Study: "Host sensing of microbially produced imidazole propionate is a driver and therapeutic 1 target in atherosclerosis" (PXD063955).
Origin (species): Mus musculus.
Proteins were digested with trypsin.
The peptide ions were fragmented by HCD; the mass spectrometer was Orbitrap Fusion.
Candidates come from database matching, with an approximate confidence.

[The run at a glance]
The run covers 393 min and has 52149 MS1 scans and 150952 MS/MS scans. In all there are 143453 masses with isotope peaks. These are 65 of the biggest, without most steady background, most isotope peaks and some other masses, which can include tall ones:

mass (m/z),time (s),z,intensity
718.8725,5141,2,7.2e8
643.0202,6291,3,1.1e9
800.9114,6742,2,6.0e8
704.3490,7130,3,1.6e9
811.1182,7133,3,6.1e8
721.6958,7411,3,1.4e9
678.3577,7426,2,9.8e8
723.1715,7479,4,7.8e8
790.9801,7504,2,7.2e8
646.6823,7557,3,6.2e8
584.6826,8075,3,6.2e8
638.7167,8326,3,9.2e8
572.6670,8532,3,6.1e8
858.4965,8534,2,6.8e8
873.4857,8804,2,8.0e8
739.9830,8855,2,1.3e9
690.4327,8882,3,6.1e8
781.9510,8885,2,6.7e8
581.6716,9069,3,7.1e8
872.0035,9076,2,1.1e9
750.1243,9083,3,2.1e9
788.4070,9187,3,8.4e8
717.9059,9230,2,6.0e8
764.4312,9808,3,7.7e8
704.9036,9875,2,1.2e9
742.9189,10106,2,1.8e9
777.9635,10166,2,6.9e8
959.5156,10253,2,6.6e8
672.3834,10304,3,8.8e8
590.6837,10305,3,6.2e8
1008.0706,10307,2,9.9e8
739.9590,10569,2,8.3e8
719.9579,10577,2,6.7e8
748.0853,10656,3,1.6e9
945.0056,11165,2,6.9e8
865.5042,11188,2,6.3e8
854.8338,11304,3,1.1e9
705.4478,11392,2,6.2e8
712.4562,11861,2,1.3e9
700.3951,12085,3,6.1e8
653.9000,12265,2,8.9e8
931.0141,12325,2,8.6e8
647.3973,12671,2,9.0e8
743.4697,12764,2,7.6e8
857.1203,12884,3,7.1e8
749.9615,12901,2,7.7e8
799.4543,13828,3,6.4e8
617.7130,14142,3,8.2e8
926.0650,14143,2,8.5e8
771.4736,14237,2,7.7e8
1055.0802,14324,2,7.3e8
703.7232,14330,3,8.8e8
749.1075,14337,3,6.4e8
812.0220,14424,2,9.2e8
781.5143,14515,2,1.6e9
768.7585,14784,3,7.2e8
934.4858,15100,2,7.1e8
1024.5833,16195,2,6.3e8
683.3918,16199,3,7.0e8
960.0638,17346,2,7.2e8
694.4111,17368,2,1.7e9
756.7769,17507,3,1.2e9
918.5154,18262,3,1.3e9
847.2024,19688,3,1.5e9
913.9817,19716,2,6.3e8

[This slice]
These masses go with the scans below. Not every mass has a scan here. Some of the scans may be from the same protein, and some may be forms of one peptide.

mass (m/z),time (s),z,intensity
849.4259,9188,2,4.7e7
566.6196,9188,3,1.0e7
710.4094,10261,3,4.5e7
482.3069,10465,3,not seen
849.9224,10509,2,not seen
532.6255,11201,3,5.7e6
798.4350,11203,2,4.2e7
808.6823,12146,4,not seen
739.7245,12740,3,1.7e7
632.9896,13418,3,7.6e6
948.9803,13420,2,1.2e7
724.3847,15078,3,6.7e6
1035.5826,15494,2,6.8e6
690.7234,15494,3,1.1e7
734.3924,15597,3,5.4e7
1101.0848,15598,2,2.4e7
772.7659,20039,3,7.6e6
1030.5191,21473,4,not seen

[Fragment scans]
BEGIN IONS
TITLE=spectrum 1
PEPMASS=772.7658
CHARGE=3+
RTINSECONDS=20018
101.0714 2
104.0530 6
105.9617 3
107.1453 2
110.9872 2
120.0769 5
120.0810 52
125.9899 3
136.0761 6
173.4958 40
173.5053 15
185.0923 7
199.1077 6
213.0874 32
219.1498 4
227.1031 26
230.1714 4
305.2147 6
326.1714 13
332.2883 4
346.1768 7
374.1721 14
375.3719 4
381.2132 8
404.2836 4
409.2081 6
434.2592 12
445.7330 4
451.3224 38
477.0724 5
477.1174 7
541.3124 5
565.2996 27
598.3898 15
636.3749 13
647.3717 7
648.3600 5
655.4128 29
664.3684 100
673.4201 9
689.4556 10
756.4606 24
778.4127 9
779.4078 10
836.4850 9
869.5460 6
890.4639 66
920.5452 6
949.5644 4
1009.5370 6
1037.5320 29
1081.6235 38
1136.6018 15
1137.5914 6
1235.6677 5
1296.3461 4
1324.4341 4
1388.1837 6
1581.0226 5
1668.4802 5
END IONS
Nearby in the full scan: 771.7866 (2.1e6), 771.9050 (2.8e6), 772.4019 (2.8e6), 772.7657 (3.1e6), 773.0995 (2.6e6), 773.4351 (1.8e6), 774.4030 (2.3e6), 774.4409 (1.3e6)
Fragment matches:
m/z 104.0530: Imm-M
m/z 120.0810: Imm-F
m/z 185.0923: internal PD-CO
m/z 199.1077: internal PE-CO
m/z 213.0874: internal PD
m/z 227.1031: internal PE
m/z 305.2147: whole tag
m/z 326.1714: internal VPE
m/z 374.1721: internal PEF
m/z 434.2592: b1+
m/z 451.3224: y1+
m/z 541.3124: y7++
m/z 565.2996: b2+
m/z 598.3898: y2+
m/z 636.3749: a3+
m/z 655.4128: y3+
m/z 664.3684: b3+
m/z 756.4606: y4+
m/z 869.5460: y5+
m/z 890.4639: b5+
m/z 1009.5370: a6+
m/z 1037.5320: b6+
m/z 1081.6235: y7+
m/z 1136.6018: b7+
m/z 1235.6677: b8+
Matches: {"(tmtpro)-EMVPEFVVPDLTGFK(tmtpro)": "confident"}

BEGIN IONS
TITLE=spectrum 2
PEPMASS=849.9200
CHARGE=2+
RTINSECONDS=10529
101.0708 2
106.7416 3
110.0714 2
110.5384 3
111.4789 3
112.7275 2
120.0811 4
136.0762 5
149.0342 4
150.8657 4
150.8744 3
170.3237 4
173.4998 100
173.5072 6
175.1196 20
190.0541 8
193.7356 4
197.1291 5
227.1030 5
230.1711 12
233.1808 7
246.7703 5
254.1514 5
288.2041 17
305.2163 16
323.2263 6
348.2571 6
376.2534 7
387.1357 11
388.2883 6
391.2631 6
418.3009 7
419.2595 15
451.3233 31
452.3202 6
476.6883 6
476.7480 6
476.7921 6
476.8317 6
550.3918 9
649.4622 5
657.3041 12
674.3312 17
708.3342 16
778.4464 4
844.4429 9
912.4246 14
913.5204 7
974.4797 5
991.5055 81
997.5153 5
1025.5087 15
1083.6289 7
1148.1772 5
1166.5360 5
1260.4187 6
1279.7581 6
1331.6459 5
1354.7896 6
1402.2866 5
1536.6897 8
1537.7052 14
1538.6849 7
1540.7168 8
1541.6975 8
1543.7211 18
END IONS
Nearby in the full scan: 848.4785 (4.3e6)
Fragment matches:
m/z 120.0811: Imm-F
m/z 175.1196: y1+
m/z 288.2041: y2+
m/z 305.2163: whole tag
m/z 348.2571: a1+
m/z 376.2534: b1+
m/z 387.1357: internal PC(cam)E
m/z 657.3041: y5-NH3+
m/z 674.3312: y5+
m/z 708.3342: b4+
m/z 844.4429: y7+
m/z 912.4246: b6+
m/z 974.4797: y8-NH3+
m/z 991.5055: y8+
m/z 997.5153: a7+
m/z 1025.5087: b7+
Matches: {"(tmtpro)-AC(cam)GN(deam)FGIPC(cam)ELR": "confident"}

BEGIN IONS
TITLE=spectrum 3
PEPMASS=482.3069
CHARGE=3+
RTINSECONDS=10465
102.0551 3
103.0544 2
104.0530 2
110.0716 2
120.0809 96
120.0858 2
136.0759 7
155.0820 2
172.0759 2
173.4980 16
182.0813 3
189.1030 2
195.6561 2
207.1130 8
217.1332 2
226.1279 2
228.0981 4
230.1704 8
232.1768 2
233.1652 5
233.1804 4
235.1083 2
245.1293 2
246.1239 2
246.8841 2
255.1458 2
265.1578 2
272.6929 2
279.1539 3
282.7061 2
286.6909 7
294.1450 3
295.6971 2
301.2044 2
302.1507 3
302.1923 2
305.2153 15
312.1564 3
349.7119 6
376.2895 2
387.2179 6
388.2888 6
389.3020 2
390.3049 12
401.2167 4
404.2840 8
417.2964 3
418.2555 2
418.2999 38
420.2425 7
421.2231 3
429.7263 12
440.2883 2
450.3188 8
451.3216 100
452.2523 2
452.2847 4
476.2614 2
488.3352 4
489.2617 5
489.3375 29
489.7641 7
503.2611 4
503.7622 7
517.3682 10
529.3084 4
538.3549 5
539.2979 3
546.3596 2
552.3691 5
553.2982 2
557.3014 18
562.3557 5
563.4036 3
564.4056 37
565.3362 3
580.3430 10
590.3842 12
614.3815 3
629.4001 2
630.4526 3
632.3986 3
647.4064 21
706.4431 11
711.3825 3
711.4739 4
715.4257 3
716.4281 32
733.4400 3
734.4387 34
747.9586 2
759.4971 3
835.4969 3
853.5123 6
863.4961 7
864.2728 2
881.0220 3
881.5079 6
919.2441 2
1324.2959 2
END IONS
Fragment matches:
m/z 120.0809: Imm-F
m/z 207.1130: internal SF-CO
m/z 235.1083: internal SF
m/z 282.7061: y2++
m/z 305.2153: whole tag
m/z 390.3049: a1+
m/z 418.2999: b1+
m/z 451.3216: y1+
m/z 489.3375: b2+
m/z 564.4056: y2+
m/z 590.3842: b3+
m/z 629.4001: b4-H2O+
m/z 647.4064: b4+
m/z 706.4431: a5+
m/z 711.4739: y3+
m/z 716.4281: b5-H2O+
m/z 734.4387: b5+
m/z 853.5123: a6+
m/z 863.4961: b6-H2O+
m/z 881.5079: b6+
Matches: {"(tmtpro)-IATGSFLK(tmtpro)": "confident"}

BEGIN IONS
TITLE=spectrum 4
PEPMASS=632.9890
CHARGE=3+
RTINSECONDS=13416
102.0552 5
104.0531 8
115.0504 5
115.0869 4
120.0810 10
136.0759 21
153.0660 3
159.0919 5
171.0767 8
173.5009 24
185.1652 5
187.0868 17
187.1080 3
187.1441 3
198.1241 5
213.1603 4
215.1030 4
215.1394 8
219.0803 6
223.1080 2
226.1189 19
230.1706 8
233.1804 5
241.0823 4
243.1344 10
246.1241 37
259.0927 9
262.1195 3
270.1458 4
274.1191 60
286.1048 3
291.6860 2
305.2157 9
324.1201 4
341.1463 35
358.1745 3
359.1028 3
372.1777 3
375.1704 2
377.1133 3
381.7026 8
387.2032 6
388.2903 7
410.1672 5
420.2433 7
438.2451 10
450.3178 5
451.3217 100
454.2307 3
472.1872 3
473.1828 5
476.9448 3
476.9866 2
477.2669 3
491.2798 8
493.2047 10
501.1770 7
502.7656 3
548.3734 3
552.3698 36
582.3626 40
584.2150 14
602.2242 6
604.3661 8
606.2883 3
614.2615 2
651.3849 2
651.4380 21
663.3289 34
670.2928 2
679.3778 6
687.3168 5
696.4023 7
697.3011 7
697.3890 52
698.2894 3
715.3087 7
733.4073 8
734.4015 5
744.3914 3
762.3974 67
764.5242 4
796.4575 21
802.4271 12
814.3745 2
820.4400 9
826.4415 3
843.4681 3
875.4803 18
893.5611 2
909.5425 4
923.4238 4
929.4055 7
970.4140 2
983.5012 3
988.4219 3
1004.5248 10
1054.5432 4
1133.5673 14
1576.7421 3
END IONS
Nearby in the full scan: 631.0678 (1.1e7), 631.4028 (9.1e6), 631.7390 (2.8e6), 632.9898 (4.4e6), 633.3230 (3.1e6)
Fragment matches:
m/z 104.0531: Imm-M
m/z 159.0919: Imm-W
m/z 246.1241: a2+
m/z 274.1191: b2+
m/z 291.6860: y2++
m/z 305.2157: whole tag
m/z 341.1463: internal PQD
m/z 359.1028: internal DC(cam)T-H2O
m/z 375.1704: internal C(cam)TL
m/z 377.1133: internal DC(cam)T
m/z 387.2032: b3+
m/z 451.3217: y1+
m/z 454.2307: internal LPQD
m/z 501.1770: internal PQDC(cam)
m/z 582.3626: y2+
m/z 602.2242: internal PQDC(cam)T
m/z 679.3778: y3-H2O+
m/z 697.3890: y3+
m/z 715.3087: internal PQDC(cam)TL
m/z 796.4575: y4+
m/z 909.5425: y5+
m/z 970.4140: b8-H2O+
m/z 988.4219: b8+
Matches: {"SWLPQDC(cam)TLVDMK(tmtpro)": "confident"}

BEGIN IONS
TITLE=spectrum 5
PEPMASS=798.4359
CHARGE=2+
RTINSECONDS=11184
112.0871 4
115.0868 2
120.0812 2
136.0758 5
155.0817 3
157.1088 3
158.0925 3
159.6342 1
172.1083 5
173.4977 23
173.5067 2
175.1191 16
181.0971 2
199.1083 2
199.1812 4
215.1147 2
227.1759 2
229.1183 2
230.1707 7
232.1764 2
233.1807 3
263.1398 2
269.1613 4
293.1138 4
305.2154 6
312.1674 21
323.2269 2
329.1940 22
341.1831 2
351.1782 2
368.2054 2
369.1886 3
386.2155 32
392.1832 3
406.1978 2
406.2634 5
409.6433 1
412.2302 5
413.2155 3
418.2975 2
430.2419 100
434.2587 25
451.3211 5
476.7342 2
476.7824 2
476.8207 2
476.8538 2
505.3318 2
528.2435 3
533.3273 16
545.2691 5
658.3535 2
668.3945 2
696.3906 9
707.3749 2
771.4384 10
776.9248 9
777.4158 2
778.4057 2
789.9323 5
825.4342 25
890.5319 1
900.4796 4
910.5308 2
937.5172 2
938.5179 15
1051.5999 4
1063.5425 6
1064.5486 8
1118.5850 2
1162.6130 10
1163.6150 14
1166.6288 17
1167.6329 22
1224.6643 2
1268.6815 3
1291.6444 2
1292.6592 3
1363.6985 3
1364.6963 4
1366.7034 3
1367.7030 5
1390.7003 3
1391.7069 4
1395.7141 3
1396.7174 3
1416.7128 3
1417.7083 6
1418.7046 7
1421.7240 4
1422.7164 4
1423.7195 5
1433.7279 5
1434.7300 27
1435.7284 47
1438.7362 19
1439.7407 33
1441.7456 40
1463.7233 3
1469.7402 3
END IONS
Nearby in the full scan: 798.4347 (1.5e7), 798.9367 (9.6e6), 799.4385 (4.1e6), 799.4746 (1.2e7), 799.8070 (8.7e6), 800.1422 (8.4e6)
Fragment matches:
m/z 112.0871: Imm-R-NH3
m/z 136.0758: Imm-Y
m/z 155.0817: internal PG
m/z 157.1088: y1-H2O+
m/z 158.0925: y1-NH3+
m/z 175.1191: y1+
m/z 181.0971: internal TP-H2O
m/z 199.1083: internal TP
m/z 199.1812: internal LL-CO
m/z 215.1147: y2-NH3+
m/z 227.1759: internal LL
m/z 229.1183: internal LD
m/z 263.1398: internal VY
m/z 293.1138: internal YE
m/z 305.2154: whole tag
m/z 312.1674: y3-NH3+
m/z 329.1940: y3+
m/z 392.1832: internal VYE
m/z 406.1978: internal YEL
m/z 406.2634: a1+
m/z 412.2302: y4-H2O+
m/z 413.2155: y4-NH3+
m/z 430.2419: y4+
m/z 434.2587: b1+
m/z 505.3318: a2+
m/z 528.2435: y5-NH3+
m/z 533.3273: b2+
m/z 545.2691: y5+
m/z 658.3535: y6+
m/z 668.3945: a3+
m/z 696.3906: b3+
m/z 771.4384: y7+
m/z 825.4342: b4+
m/z 900.4796: y8+
m/z 938.5179: b5+
m/z 1051.5999: b6+
m/z 1063.5425: y9+
m/z 1064.5486: y9+ 13C
m/z 1162.6130: y10+
m/z 1163.6150: y10+ 13C
m/z 1166.6288: b7+
m/z 1167.6329: b7+ 13C
Matches: {"(tmtpro)-EVYELLDTPGR": "confident"}

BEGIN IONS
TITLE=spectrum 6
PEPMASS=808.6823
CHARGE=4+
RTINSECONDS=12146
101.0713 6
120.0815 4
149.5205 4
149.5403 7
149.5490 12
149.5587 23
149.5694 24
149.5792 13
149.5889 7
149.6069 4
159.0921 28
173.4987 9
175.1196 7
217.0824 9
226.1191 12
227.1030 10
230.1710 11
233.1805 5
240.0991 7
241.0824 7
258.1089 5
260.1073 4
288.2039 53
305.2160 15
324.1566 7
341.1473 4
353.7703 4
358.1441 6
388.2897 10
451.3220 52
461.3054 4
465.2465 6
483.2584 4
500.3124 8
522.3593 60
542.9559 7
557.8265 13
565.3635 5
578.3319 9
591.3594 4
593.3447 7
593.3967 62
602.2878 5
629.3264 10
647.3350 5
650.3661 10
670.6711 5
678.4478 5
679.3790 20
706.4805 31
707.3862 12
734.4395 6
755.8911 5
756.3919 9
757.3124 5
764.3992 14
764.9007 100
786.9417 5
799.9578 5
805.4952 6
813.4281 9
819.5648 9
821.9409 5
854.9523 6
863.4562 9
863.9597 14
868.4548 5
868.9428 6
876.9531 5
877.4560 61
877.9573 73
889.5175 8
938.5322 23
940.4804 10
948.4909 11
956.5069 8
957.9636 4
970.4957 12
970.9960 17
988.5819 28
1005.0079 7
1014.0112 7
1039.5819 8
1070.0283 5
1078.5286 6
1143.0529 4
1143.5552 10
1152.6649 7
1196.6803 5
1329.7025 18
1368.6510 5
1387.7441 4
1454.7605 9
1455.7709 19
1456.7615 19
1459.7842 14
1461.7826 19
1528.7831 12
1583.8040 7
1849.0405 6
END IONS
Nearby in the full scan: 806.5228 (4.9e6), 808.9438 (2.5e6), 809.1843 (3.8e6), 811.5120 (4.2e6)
Fragment matches:
m/z 101.0713: Imm-Q
m/z 120.0815: Imm-F
m/z 159.0921: Imm-W
m/z 217.0824: internal SE
m/z 226.1191: internal PQ
m/z 240.0991: internal EQ-H2O
m/z 258.1089: internal EQ
m/z 305.2160: whole tag
m/z 341.1473: internal DPQ
m/z 451.3220: y1+
m/z 500.3124: b3++
m/z 522.3593: y2+
m/z 557.8265: b4++
m/z 593.3447: b5++
m/z 593.3967: y3+
m/z 650.3661: b6++
m/z 706.4805: y4+
m/z 707.3862: b7++
m/z 755.8911: b8-H2O++
m/z 756.3919: b8-NH3++
m/z 757.3124: internal PQWSEE
m/z 764.9007: b8++
m/z 813.4281: b9++
m/z 819.5648: y5+
m/z 868.4548: b10-H2O++
m/z 868.9428: b10-NH3++
m/z 877.4560: b10++
m/z 877.9573: b10++ 13C
m/z 970.4957: b11++
m/z 970.9960: b11++ 13C
m/z 1005.0079: b12-H2O++
m/z 1014.0112: b12++
m/z 1070.0283: b13-NH3++
m/z 1078.5286: b13++
m/z 1143.0529: b14++
m/z 1143.5552: b14++ 13C
m/z 1461.7826: y10-NH3+
m/z 1528.7831: b8+
Matches: {"(tmtpro)-FK(tmtpro)DDANNDPQWSEEQLIAAK(tmtpro)": "confident"}

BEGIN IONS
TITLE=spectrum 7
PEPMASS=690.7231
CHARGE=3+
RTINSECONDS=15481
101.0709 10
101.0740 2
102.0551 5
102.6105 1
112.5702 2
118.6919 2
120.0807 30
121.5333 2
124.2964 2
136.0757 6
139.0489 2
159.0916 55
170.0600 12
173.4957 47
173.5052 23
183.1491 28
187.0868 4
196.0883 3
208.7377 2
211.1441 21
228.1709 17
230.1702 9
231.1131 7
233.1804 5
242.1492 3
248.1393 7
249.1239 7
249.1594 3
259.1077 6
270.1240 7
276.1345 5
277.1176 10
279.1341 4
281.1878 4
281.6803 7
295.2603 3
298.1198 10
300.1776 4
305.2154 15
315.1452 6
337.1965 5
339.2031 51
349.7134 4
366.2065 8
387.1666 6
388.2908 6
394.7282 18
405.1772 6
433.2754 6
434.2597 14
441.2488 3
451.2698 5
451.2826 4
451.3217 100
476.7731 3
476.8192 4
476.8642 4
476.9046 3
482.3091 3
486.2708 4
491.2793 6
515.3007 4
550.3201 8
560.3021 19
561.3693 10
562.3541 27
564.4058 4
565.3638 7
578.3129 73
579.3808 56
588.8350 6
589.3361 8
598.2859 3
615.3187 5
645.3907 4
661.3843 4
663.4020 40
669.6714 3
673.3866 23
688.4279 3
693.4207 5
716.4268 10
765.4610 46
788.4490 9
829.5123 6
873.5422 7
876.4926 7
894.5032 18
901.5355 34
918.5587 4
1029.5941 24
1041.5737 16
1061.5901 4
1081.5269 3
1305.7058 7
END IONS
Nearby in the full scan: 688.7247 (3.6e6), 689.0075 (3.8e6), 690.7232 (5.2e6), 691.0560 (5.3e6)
Fragment matches:
m/z 101.0709: Imm-Q
m/z 102.0551: Imm-E
m/z 120.0807: Imm-F
m/z 159.0916: Imm-W
m/z 183.1491: internal LP-CO
m/z 211.1441: internal LP
m/z 242.1492: internal LQ
m/z 248.1393: internal QF-CO
m/z 249.1239: internal FE-CO
m/z 259.1077: internal FE-H2O
m/z 276.1345: internal QF
m/z 277.1176: internal FE
m/z 281.6803: y2-NH3++
m/z 305.2154: whole tag
m/z 315.1452: internal WQ
m/z 339.2031: internal PLQ
m/z 387.1666: internal QFE-H2O
m/z 405.1772: internal QFE
m/z 434.2597: b1+
m/z 451.3217: y1+
m/z 486.2708: internal PLQF
m/z 491.2793: b2+
m/z 550.3201: a3+
m/z 560.3021: b3-H2O+
m/z 561.3693: y2-H2O+
m/z 562.3541: y2-NH3+
m/z 578.3129: b3+
m/z 579.3808: y2+
m/z 615.3187: internal PLQFE
m/z 673.3866: b4-H2O+
m/z 765.4610: y3+
m/z 788.4490: b5+
m/z 873.5422: a6+
m/z 876.4926: y4-H2O+
m/z 894.5032: y4+
m/z 901.5355: b6+
m/z 1029.5941: b7+
m/z 1041.5737: y5+
m/z 1305.7058: b9+
Matches: {"(tmtpro)-EGSLPLQFEWQK(tmtpro)": "confident"}

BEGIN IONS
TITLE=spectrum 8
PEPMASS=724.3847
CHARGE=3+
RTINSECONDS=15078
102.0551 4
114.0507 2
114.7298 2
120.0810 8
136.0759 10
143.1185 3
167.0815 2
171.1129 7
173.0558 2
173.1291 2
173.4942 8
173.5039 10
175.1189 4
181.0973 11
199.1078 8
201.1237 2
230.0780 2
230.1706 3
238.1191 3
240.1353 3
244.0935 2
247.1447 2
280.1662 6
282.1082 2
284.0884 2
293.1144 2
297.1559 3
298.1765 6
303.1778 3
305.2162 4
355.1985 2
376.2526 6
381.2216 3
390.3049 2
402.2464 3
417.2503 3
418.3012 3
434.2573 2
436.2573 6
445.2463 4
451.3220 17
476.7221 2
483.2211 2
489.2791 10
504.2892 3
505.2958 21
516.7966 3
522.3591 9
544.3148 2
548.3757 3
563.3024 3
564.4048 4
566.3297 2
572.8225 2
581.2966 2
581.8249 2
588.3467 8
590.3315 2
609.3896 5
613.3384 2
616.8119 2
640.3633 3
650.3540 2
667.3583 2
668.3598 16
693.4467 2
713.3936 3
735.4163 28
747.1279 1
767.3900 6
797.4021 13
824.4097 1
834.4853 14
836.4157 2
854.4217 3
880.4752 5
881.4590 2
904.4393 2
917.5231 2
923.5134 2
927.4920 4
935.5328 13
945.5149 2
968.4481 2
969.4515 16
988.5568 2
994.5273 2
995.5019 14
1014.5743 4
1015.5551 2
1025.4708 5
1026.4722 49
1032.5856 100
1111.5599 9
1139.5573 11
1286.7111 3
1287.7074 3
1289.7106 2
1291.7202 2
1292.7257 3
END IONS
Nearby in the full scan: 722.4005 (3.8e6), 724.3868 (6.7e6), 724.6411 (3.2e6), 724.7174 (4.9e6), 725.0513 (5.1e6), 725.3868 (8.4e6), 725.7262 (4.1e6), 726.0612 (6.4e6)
Fragment matches:
m/z 102.0551: Imm-E
m/z 120.0810: Imm-F
m/z 136.0759: Imm-Y
m/z 143.1185: internal GI-CO
m/z 171.1129: internal GI
m/z 173.0558: internal GD
m/z 173.1291: internal TV-CO
m/z 175.1189: y1+
m/z 181.0973: internal PT-H2O
m/z 199.1078: internal PT
m/z 201.1237: internal TV
m/z 230.0780: internal GDG
m/z 247.1447: internal VF
m/z 280.1662: internal PTV-H2O
m/z 293.1144: internal EY
m/z 298.1765: internal PTV
m/z 303.1778: y3+
m/z 305.2162: whole tag
m/z 376.2526: b1+
m/z 402.2464: y4+
m/z 445.2463: internal PTVF
m/z 489.2791: y5+
m/z 505.2958: b2+
m/z 516.7966: y10++
m/z 544.3148: internal PTVFV
m/z 588.3467: y6+
m/z 640.3633: a3+
m/z 650.3540: b3-H2O+
m/z 668.3598: b3+
m/z 735.4163: y7+
m/z 797.4021: b4+
m/z 834.4853: y8+
m/z 836.4157: b5-H2O+
m/z 854.4217: b5+
m/z 917.5231: y9-H2O+
m/z 935.5328: y9+
m/z 969.4515: b6+
m/z 1014.5743: y10-H2O+
m/z 1015.5551: y10-NH3+
m/z 1026.4722: b7+
m/z 1032.5856: y10+
m/z 1111.5599: a8+
m/z 1139.5573: b8+
Matches: {"(tmtpro)-AEYEGDGIPTVFVSVAGR": "confident"}

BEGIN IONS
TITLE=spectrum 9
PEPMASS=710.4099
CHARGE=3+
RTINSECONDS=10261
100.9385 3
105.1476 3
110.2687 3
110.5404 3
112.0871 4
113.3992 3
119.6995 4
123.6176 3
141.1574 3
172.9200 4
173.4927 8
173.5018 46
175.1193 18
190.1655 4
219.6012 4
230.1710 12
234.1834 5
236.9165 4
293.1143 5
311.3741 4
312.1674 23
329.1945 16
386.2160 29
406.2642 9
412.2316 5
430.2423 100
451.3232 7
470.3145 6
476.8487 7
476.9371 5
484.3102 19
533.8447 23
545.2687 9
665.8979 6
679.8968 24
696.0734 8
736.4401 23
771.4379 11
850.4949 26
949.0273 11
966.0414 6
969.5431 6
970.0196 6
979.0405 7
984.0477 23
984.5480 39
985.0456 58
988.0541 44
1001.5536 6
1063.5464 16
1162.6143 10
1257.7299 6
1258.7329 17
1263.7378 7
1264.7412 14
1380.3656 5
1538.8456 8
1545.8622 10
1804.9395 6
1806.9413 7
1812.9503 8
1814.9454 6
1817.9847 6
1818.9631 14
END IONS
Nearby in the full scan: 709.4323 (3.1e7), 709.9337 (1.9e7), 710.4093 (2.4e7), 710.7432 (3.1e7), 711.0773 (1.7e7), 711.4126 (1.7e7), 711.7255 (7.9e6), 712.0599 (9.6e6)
Relative to scan 5, the neutral mass is about 533.35 Da heavier. Recurring here: that scan's y1+, y3+, y4+, y5+, y7+, y9+ and y10+.
Fragment matches:
m/z 112.0871: Imm-R-NH3
m/z 175.1193: y1+
m/z 293.1143: internal YE
m/z 312.1674: y3-NH3+
m/z 329.1945: y3+
m/z 406.2642: b1+
m/z 412.2316: y4-H2O+
m/z 430.2423: y4+
m/z 484.3102: b3++
m/z 533.8447: b4++
m/z 545.2687: y5+
m/z 679.8968: b6++
m/z 736.4401: b7++
m/z 771.4379: y7+
m/z 850.4949: b9++
m/z 969.5431: b12-NH3++
m/z 1063.5464: y9+
m/z 1162.6143: y10+
Matches: {"(tmtpro)-TK(tmtpro)EVYELLDTPGR": "confident"}

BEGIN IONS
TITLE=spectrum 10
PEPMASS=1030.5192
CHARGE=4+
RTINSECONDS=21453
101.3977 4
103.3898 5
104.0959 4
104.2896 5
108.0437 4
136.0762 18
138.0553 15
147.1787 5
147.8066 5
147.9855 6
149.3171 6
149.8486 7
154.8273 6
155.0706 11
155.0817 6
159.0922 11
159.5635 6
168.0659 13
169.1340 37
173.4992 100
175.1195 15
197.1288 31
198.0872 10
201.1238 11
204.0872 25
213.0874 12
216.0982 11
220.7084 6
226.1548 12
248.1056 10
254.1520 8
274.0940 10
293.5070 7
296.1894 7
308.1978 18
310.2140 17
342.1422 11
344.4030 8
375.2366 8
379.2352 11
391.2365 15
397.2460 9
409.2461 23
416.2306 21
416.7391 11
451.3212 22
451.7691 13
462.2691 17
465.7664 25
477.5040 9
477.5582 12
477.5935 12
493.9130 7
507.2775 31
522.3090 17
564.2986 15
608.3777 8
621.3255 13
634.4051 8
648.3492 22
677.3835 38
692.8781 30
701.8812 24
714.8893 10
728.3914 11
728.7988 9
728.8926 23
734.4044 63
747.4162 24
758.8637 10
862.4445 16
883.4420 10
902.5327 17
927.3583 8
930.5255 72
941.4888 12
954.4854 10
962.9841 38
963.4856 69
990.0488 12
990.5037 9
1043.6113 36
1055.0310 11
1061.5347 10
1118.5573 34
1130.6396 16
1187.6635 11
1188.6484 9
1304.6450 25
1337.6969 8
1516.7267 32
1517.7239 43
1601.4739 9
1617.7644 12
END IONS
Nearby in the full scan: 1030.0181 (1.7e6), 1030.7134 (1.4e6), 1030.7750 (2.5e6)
Fragment matches:
m/z 136.0762: Imm-Y
m/z 159.0922: Imm-W
m/z 175.1195: y1+
m/z 254.1520: internal GPV
m/z 308.1978: internal PPI
m/z 310.2140: internal PVL
m/z 375.2366: y3+
m/z 397.2460: internal PVLS
m/z 409.2461: internal PPIT
m/z 462.2691: y4+
m/z 507.2775: b2+
m/z 564.2986: b3+
m/z 621.3255: internal PPITPD
m/z 648.3492: y5+
m/z 677.3835: b4+
m/z 734.4044: b5+
m/z 747.4162: y6+
m/z 758.8637: y13++
m/z 862.4445: y7+
m/z 902.5327: a7+
m/z 930.5255: b7+
m/z 962.9841: y17++
m/z 963.4856: y17++ 13C
m/z 990.5037: y8+
m/z 1043.6113: b8+
m/z 1061.5347: y9+
m/z 1118.5573: y10+
m/z 1130.6396: b9+
m/z 1187.6635: b10+
m/z 1304.6450: y11+
m/z 1516.7267: y13+
m/z 1517.7239: y13+ 13C
m/z 1617.7644: y14+
Matches: {"(tmtpro)-SN(deam)GLGPVLSGNTAYPVISC(cam)PPITPDWGAQDVWSSLR via the M+2 peak": "probable"}

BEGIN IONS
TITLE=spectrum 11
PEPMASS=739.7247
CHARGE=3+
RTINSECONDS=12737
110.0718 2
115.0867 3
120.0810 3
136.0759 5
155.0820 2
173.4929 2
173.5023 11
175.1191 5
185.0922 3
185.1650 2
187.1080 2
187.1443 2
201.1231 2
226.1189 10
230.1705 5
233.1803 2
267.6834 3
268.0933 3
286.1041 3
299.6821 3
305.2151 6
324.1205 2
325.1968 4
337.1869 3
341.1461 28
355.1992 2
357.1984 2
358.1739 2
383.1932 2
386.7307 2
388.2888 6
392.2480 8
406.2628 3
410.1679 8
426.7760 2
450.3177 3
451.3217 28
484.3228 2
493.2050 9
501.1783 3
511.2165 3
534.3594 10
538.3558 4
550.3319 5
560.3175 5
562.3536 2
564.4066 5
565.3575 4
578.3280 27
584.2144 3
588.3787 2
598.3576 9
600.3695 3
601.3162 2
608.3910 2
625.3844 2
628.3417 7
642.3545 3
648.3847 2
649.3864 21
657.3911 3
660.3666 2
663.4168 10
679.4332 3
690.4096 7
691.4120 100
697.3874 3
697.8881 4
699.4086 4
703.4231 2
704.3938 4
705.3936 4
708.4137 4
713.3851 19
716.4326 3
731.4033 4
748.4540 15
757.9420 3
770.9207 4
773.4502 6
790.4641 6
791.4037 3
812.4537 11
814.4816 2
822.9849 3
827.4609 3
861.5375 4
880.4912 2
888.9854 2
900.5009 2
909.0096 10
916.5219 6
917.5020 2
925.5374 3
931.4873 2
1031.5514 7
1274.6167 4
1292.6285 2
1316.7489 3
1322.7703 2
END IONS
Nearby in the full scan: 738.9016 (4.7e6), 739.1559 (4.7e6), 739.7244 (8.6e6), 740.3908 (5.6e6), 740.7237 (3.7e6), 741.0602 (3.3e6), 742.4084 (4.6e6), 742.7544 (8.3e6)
Fragment matches:
m/z 226.1189: internal PQ
m/z 267.6834: y2-CH4SO++
m/z 299.6821: y2++
m/z 305.2151: whole tag
m/z 325.1968: y3-CH4SO++
m/z 341.1461: internal PQD
m/z 357.1984: y3++
m/z 392.2480: b1+
m/z 451.3217: y1+
m/z 501.1783: internal PQDC(cam)
m/z 534.3594: y2-CH4SO+
m/z 550.3319: a2+
m/z 560.3175: b2-H2O+
m/z 578.3280: b2+
m/z 598.3576: y2+
m/z 649.3864: y3-CH4SO+
m/z 663.4168: a3+
m/z 691.4120: b3+
m/z 713.3851: y3+
m/z 748.4540: y4-CH4SO+
m/z 812.4537: y4+
m/z 861.5375: y5-CH4SO+
m/z 916.5219: b5+
m/z 925.5374: y5+
m/z 1031.5514: b6+
m/z 1274.6167: b8-H2O+
m/z 1292.6285: b8+
Matches: {"(tmtpro)-SWLPQDC(cam)TLVDM(ox)K(tmtpro)": "confident"}

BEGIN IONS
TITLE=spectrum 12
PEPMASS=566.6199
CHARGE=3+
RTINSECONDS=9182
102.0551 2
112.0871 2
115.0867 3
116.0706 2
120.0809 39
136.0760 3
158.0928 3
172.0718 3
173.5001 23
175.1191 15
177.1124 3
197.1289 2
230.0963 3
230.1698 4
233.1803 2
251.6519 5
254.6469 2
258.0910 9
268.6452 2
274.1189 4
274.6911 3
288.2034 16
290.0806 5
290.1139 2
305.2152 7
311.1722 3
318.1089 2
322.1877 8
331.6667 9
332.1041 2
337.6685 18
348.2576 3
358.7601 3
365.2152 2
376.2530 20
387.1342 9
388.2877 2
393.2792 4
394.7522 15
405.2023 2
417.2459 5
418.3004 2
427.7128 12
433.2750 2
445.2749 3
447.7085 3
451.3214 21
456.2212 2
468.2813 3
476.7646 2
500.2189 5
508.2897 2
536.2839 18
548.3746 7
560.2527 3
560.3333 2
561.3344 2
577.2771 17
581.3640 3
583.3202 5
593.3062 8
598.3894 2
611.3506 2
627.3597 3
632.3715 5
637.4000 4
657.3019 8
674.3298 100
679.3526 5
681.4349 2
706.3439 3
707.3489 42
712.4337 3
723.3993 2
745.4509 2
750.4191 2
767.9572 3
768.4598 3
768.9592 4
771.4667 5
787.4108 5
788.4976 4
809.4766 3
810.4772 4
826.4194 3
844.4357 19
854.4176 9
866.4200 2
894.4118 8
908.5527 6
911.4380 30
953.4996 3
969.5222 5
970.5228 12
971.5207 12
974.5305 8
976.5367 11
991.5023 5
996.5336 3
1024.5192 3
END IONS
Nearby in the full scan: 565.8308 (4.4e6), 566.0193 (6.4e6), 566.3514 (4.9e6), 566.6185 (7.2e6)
Compared with scan 2, this peptide measures about 0.99 Da lighter. The peaks in common include that scan's b1+, y1+, y2+, y5+, y7+ and y8+. Moved by the same mass: scan 2's b4+ to 707.3489, b6+ to 911.4380, b7+ to 1024.5192.
Fragment matches:
m/z 102.0551: Imm-E
m/z 112.0871: Imm-R-NH3
m/z 120.0809: Imm-F
m/z 158.0928: y1-NH3+
m/z 172.0718: internal GN
m/z 175.1191: y1+
m/z 230.0963: internal PC(cam)-CO
m/z 258.0910: internal PC(cam)
m/z 288.2034: y2+
m/z 290.0806: internal C(cam)E
m/z 305.2152: whole tag
m/z 332.1041: internal C(cam)GN
m/z 337.6685: y5++
m/z 348.2576: a1+
m/z 376.2530: b1+
m/z 387.1342: internal PC(cam)E
m/z 417.2459: y3+
m/z 500.2189: internal IPC(cam)E
m/z 508.2897: a2+
m/z 536.2839: b2+
m/z 560.2527: y4-NH3+
m/z 577.2771: y4+
m/z 593.3062: b3+
m/z 657.3019: y5-NH3+
m/z 674.3298: y5+
m/z 679.3526: a4+
m/z 707.3489: b4+
m/z 787.4108: y6+
m/z 826.4194: y7-H2O+
m/z 844.4357: y7+
m/z 854.4176: b5+
m/z 894.4118: b6-NH3+
m/z 911.4380: b6+
m/z 991.5023: y8+
m/z 996.5336: a7+
m/z 1024.5192: b7+
Matches: {"(tmtpro)-AC(cam)GNFGIPC(cam)ELR": "confident"}

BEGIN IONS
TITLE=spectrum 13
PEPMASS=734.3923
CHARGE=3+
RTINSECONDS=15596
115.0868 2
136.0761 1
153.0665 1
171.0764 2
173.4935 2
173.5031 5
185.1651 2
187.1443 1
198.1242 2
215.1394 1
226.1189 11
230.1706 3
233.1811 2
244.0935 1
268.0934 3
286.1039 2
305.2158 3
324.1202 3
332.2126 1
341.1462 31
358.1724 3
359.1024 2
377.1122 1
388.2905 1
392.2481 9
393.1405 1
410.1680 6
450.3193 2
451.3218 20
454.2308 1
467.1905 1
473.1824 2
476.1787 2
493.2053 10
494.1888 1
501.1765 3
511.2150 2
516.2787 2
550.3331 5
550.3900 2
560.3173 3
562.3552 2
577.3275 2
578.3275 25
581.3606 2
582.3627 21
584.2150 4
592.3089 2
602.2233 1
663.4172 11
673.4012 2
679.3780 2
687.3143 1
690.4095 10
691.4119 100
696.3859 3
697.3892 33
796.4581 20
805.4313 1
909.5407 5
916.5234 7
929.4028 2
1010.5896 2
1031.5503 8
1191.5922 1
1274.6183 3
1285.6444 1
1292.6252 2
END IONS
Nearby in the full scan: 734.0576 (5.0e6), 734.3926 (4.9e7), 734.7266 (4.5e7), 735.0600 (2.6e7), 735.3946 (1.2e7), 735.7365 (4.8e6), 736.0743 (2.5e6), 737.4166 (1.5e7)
Against scan 4, this peptide measures about 304.21 Da heavier. Shared peaks include that scan's y1+, y2+, y3+, y4+ and y5+. Moved by the same mass: that scan's b2+ to 578.3275, b3+ to 691.4119, b8+ to 1292.6252.
Fragment matches:
m/z 187.1443: internal TL-CO
m/z 198.1242: internal PQ-CO
m/z 215.1394: internal TL
m/z 226.1189: internal PQ
m/z 244.0935: internal QD
m/z 305.2158: whole tag
m/z 341.1462: internal PQD
m/z 359.1024: internal DC(cam)T-H2O
m/z 377.1122: internal DC(cam)T
m/z 392.2481: b1+
m/z 451.3218: y1+
m/z 454.2308: internal LPQD
m/z 501.1765: internal PQDC(cam)
m/z 550.3331: a2+
m/z 560.3173: b2-H2O+
m/z 578.3275: b2+
m/z 582.3627: y2+
m/z 602.2233: internal PQDC(cam)T
m/z 663.4172: a3+
m/z 673.4012: b3-H2O+
m/z 679.3780: y3-H2O+
m/z 691.4119: b3+
m/z 697.3892: y3+
m/z 796.4581: y4+
m/z 909.5407: y5+
m/z 916.5234: b5+
m/z 1010.5896: y6+
m/z 1031.5503: b6+
m/z 1191.5922: b7+
m/z 1274.6183: b8-H2O+
m/z 1285.6444: y8+
m/z 1292.6252: b8+
Matches: {"(tmtpro)-SWLPQDC(cam)TLVDMK(tmtpro)": "confident"}

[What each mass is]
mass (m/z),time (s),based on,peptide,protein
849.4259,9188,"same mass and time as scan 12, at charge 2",(tmtpro)-AC(cam)GNFGIPC(cam)ELR,Paics
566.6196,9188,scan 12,(tmtpro)-AC(cam)GNFGIPC(cam)ELR,Paics
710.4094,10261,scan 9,(tmtpro)-TK(tmtpro)EVYELLDTPGR,Paics
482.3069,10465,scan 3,(tmtpro)-IATGSFLK(tmtpro),Paics
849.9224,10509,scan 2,(tmtpro)-AC(cam)GN(deam)FGIPC(cam)ELR,Paics
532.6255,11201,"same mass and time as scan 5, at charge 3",(tmtpro)-EVYELLDTPGR,Paics
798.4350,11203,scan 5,(tmtpro)-EVYELLDTPGR,Paics
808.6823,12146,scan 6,(tmtpro)-FK(tmtpro)DDANNDPQWSEEQLIAAK(tmtpro),Paics
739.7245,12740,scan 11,(tmtpro)-SWLPQDC(cam)TLVDM(ox)K(tmtpro),Paics
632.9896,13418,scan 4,SWLPQDC(cam)TLVDMK(tmtpro),Paics
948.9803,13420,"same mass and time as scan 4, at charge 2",SWLPQDC(cam)TLVDMK(tmtpro),Paics
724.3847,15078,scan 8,(tmtpro)-AEYEGDGIPTVFVSVAGR,Paics
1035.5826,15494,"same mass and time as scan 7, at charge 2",(tmtpro)-EGSLPLQFEWQK(tmtpro),Cxadr
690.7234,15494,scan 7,(tmtpro)-EGSLPLQFEWQK(tmtpro),Cxadr
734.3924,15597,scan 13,(tmtpro)-SWLPQDC(cam)TLVDMK(tmtpro),Paics
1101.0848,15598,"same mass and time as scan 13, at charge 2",(tmtpro)-SWLPQDC(cam)TLVDMK(tmtpro),Paics
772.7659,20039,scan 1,(tmtpro)-EMVPEFVVPDLTGFK(tmtpro),Mrpl41
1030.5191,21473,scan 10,(tmtpro)-SN(deam)GLGPVLSGNTAYPVISC(cam)PPITPDWGAQDVWSSLR via the M+2 peak,Paics

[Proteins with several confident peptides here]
- Scans 2, 3, 4, 5, 6, 8, 9, 10, 11, 12 and 13: 8 peptides of Bifunctional phosphoribosylaminoimidazole carboxylase/phosphoribosylaminoimidazole succinocarboxamide synthetase (Paics, Q9DCL9). These scans cover residues 18-30, 103-110, 130-149, 179-191, 287-298 and 314-367 of its 425 residues.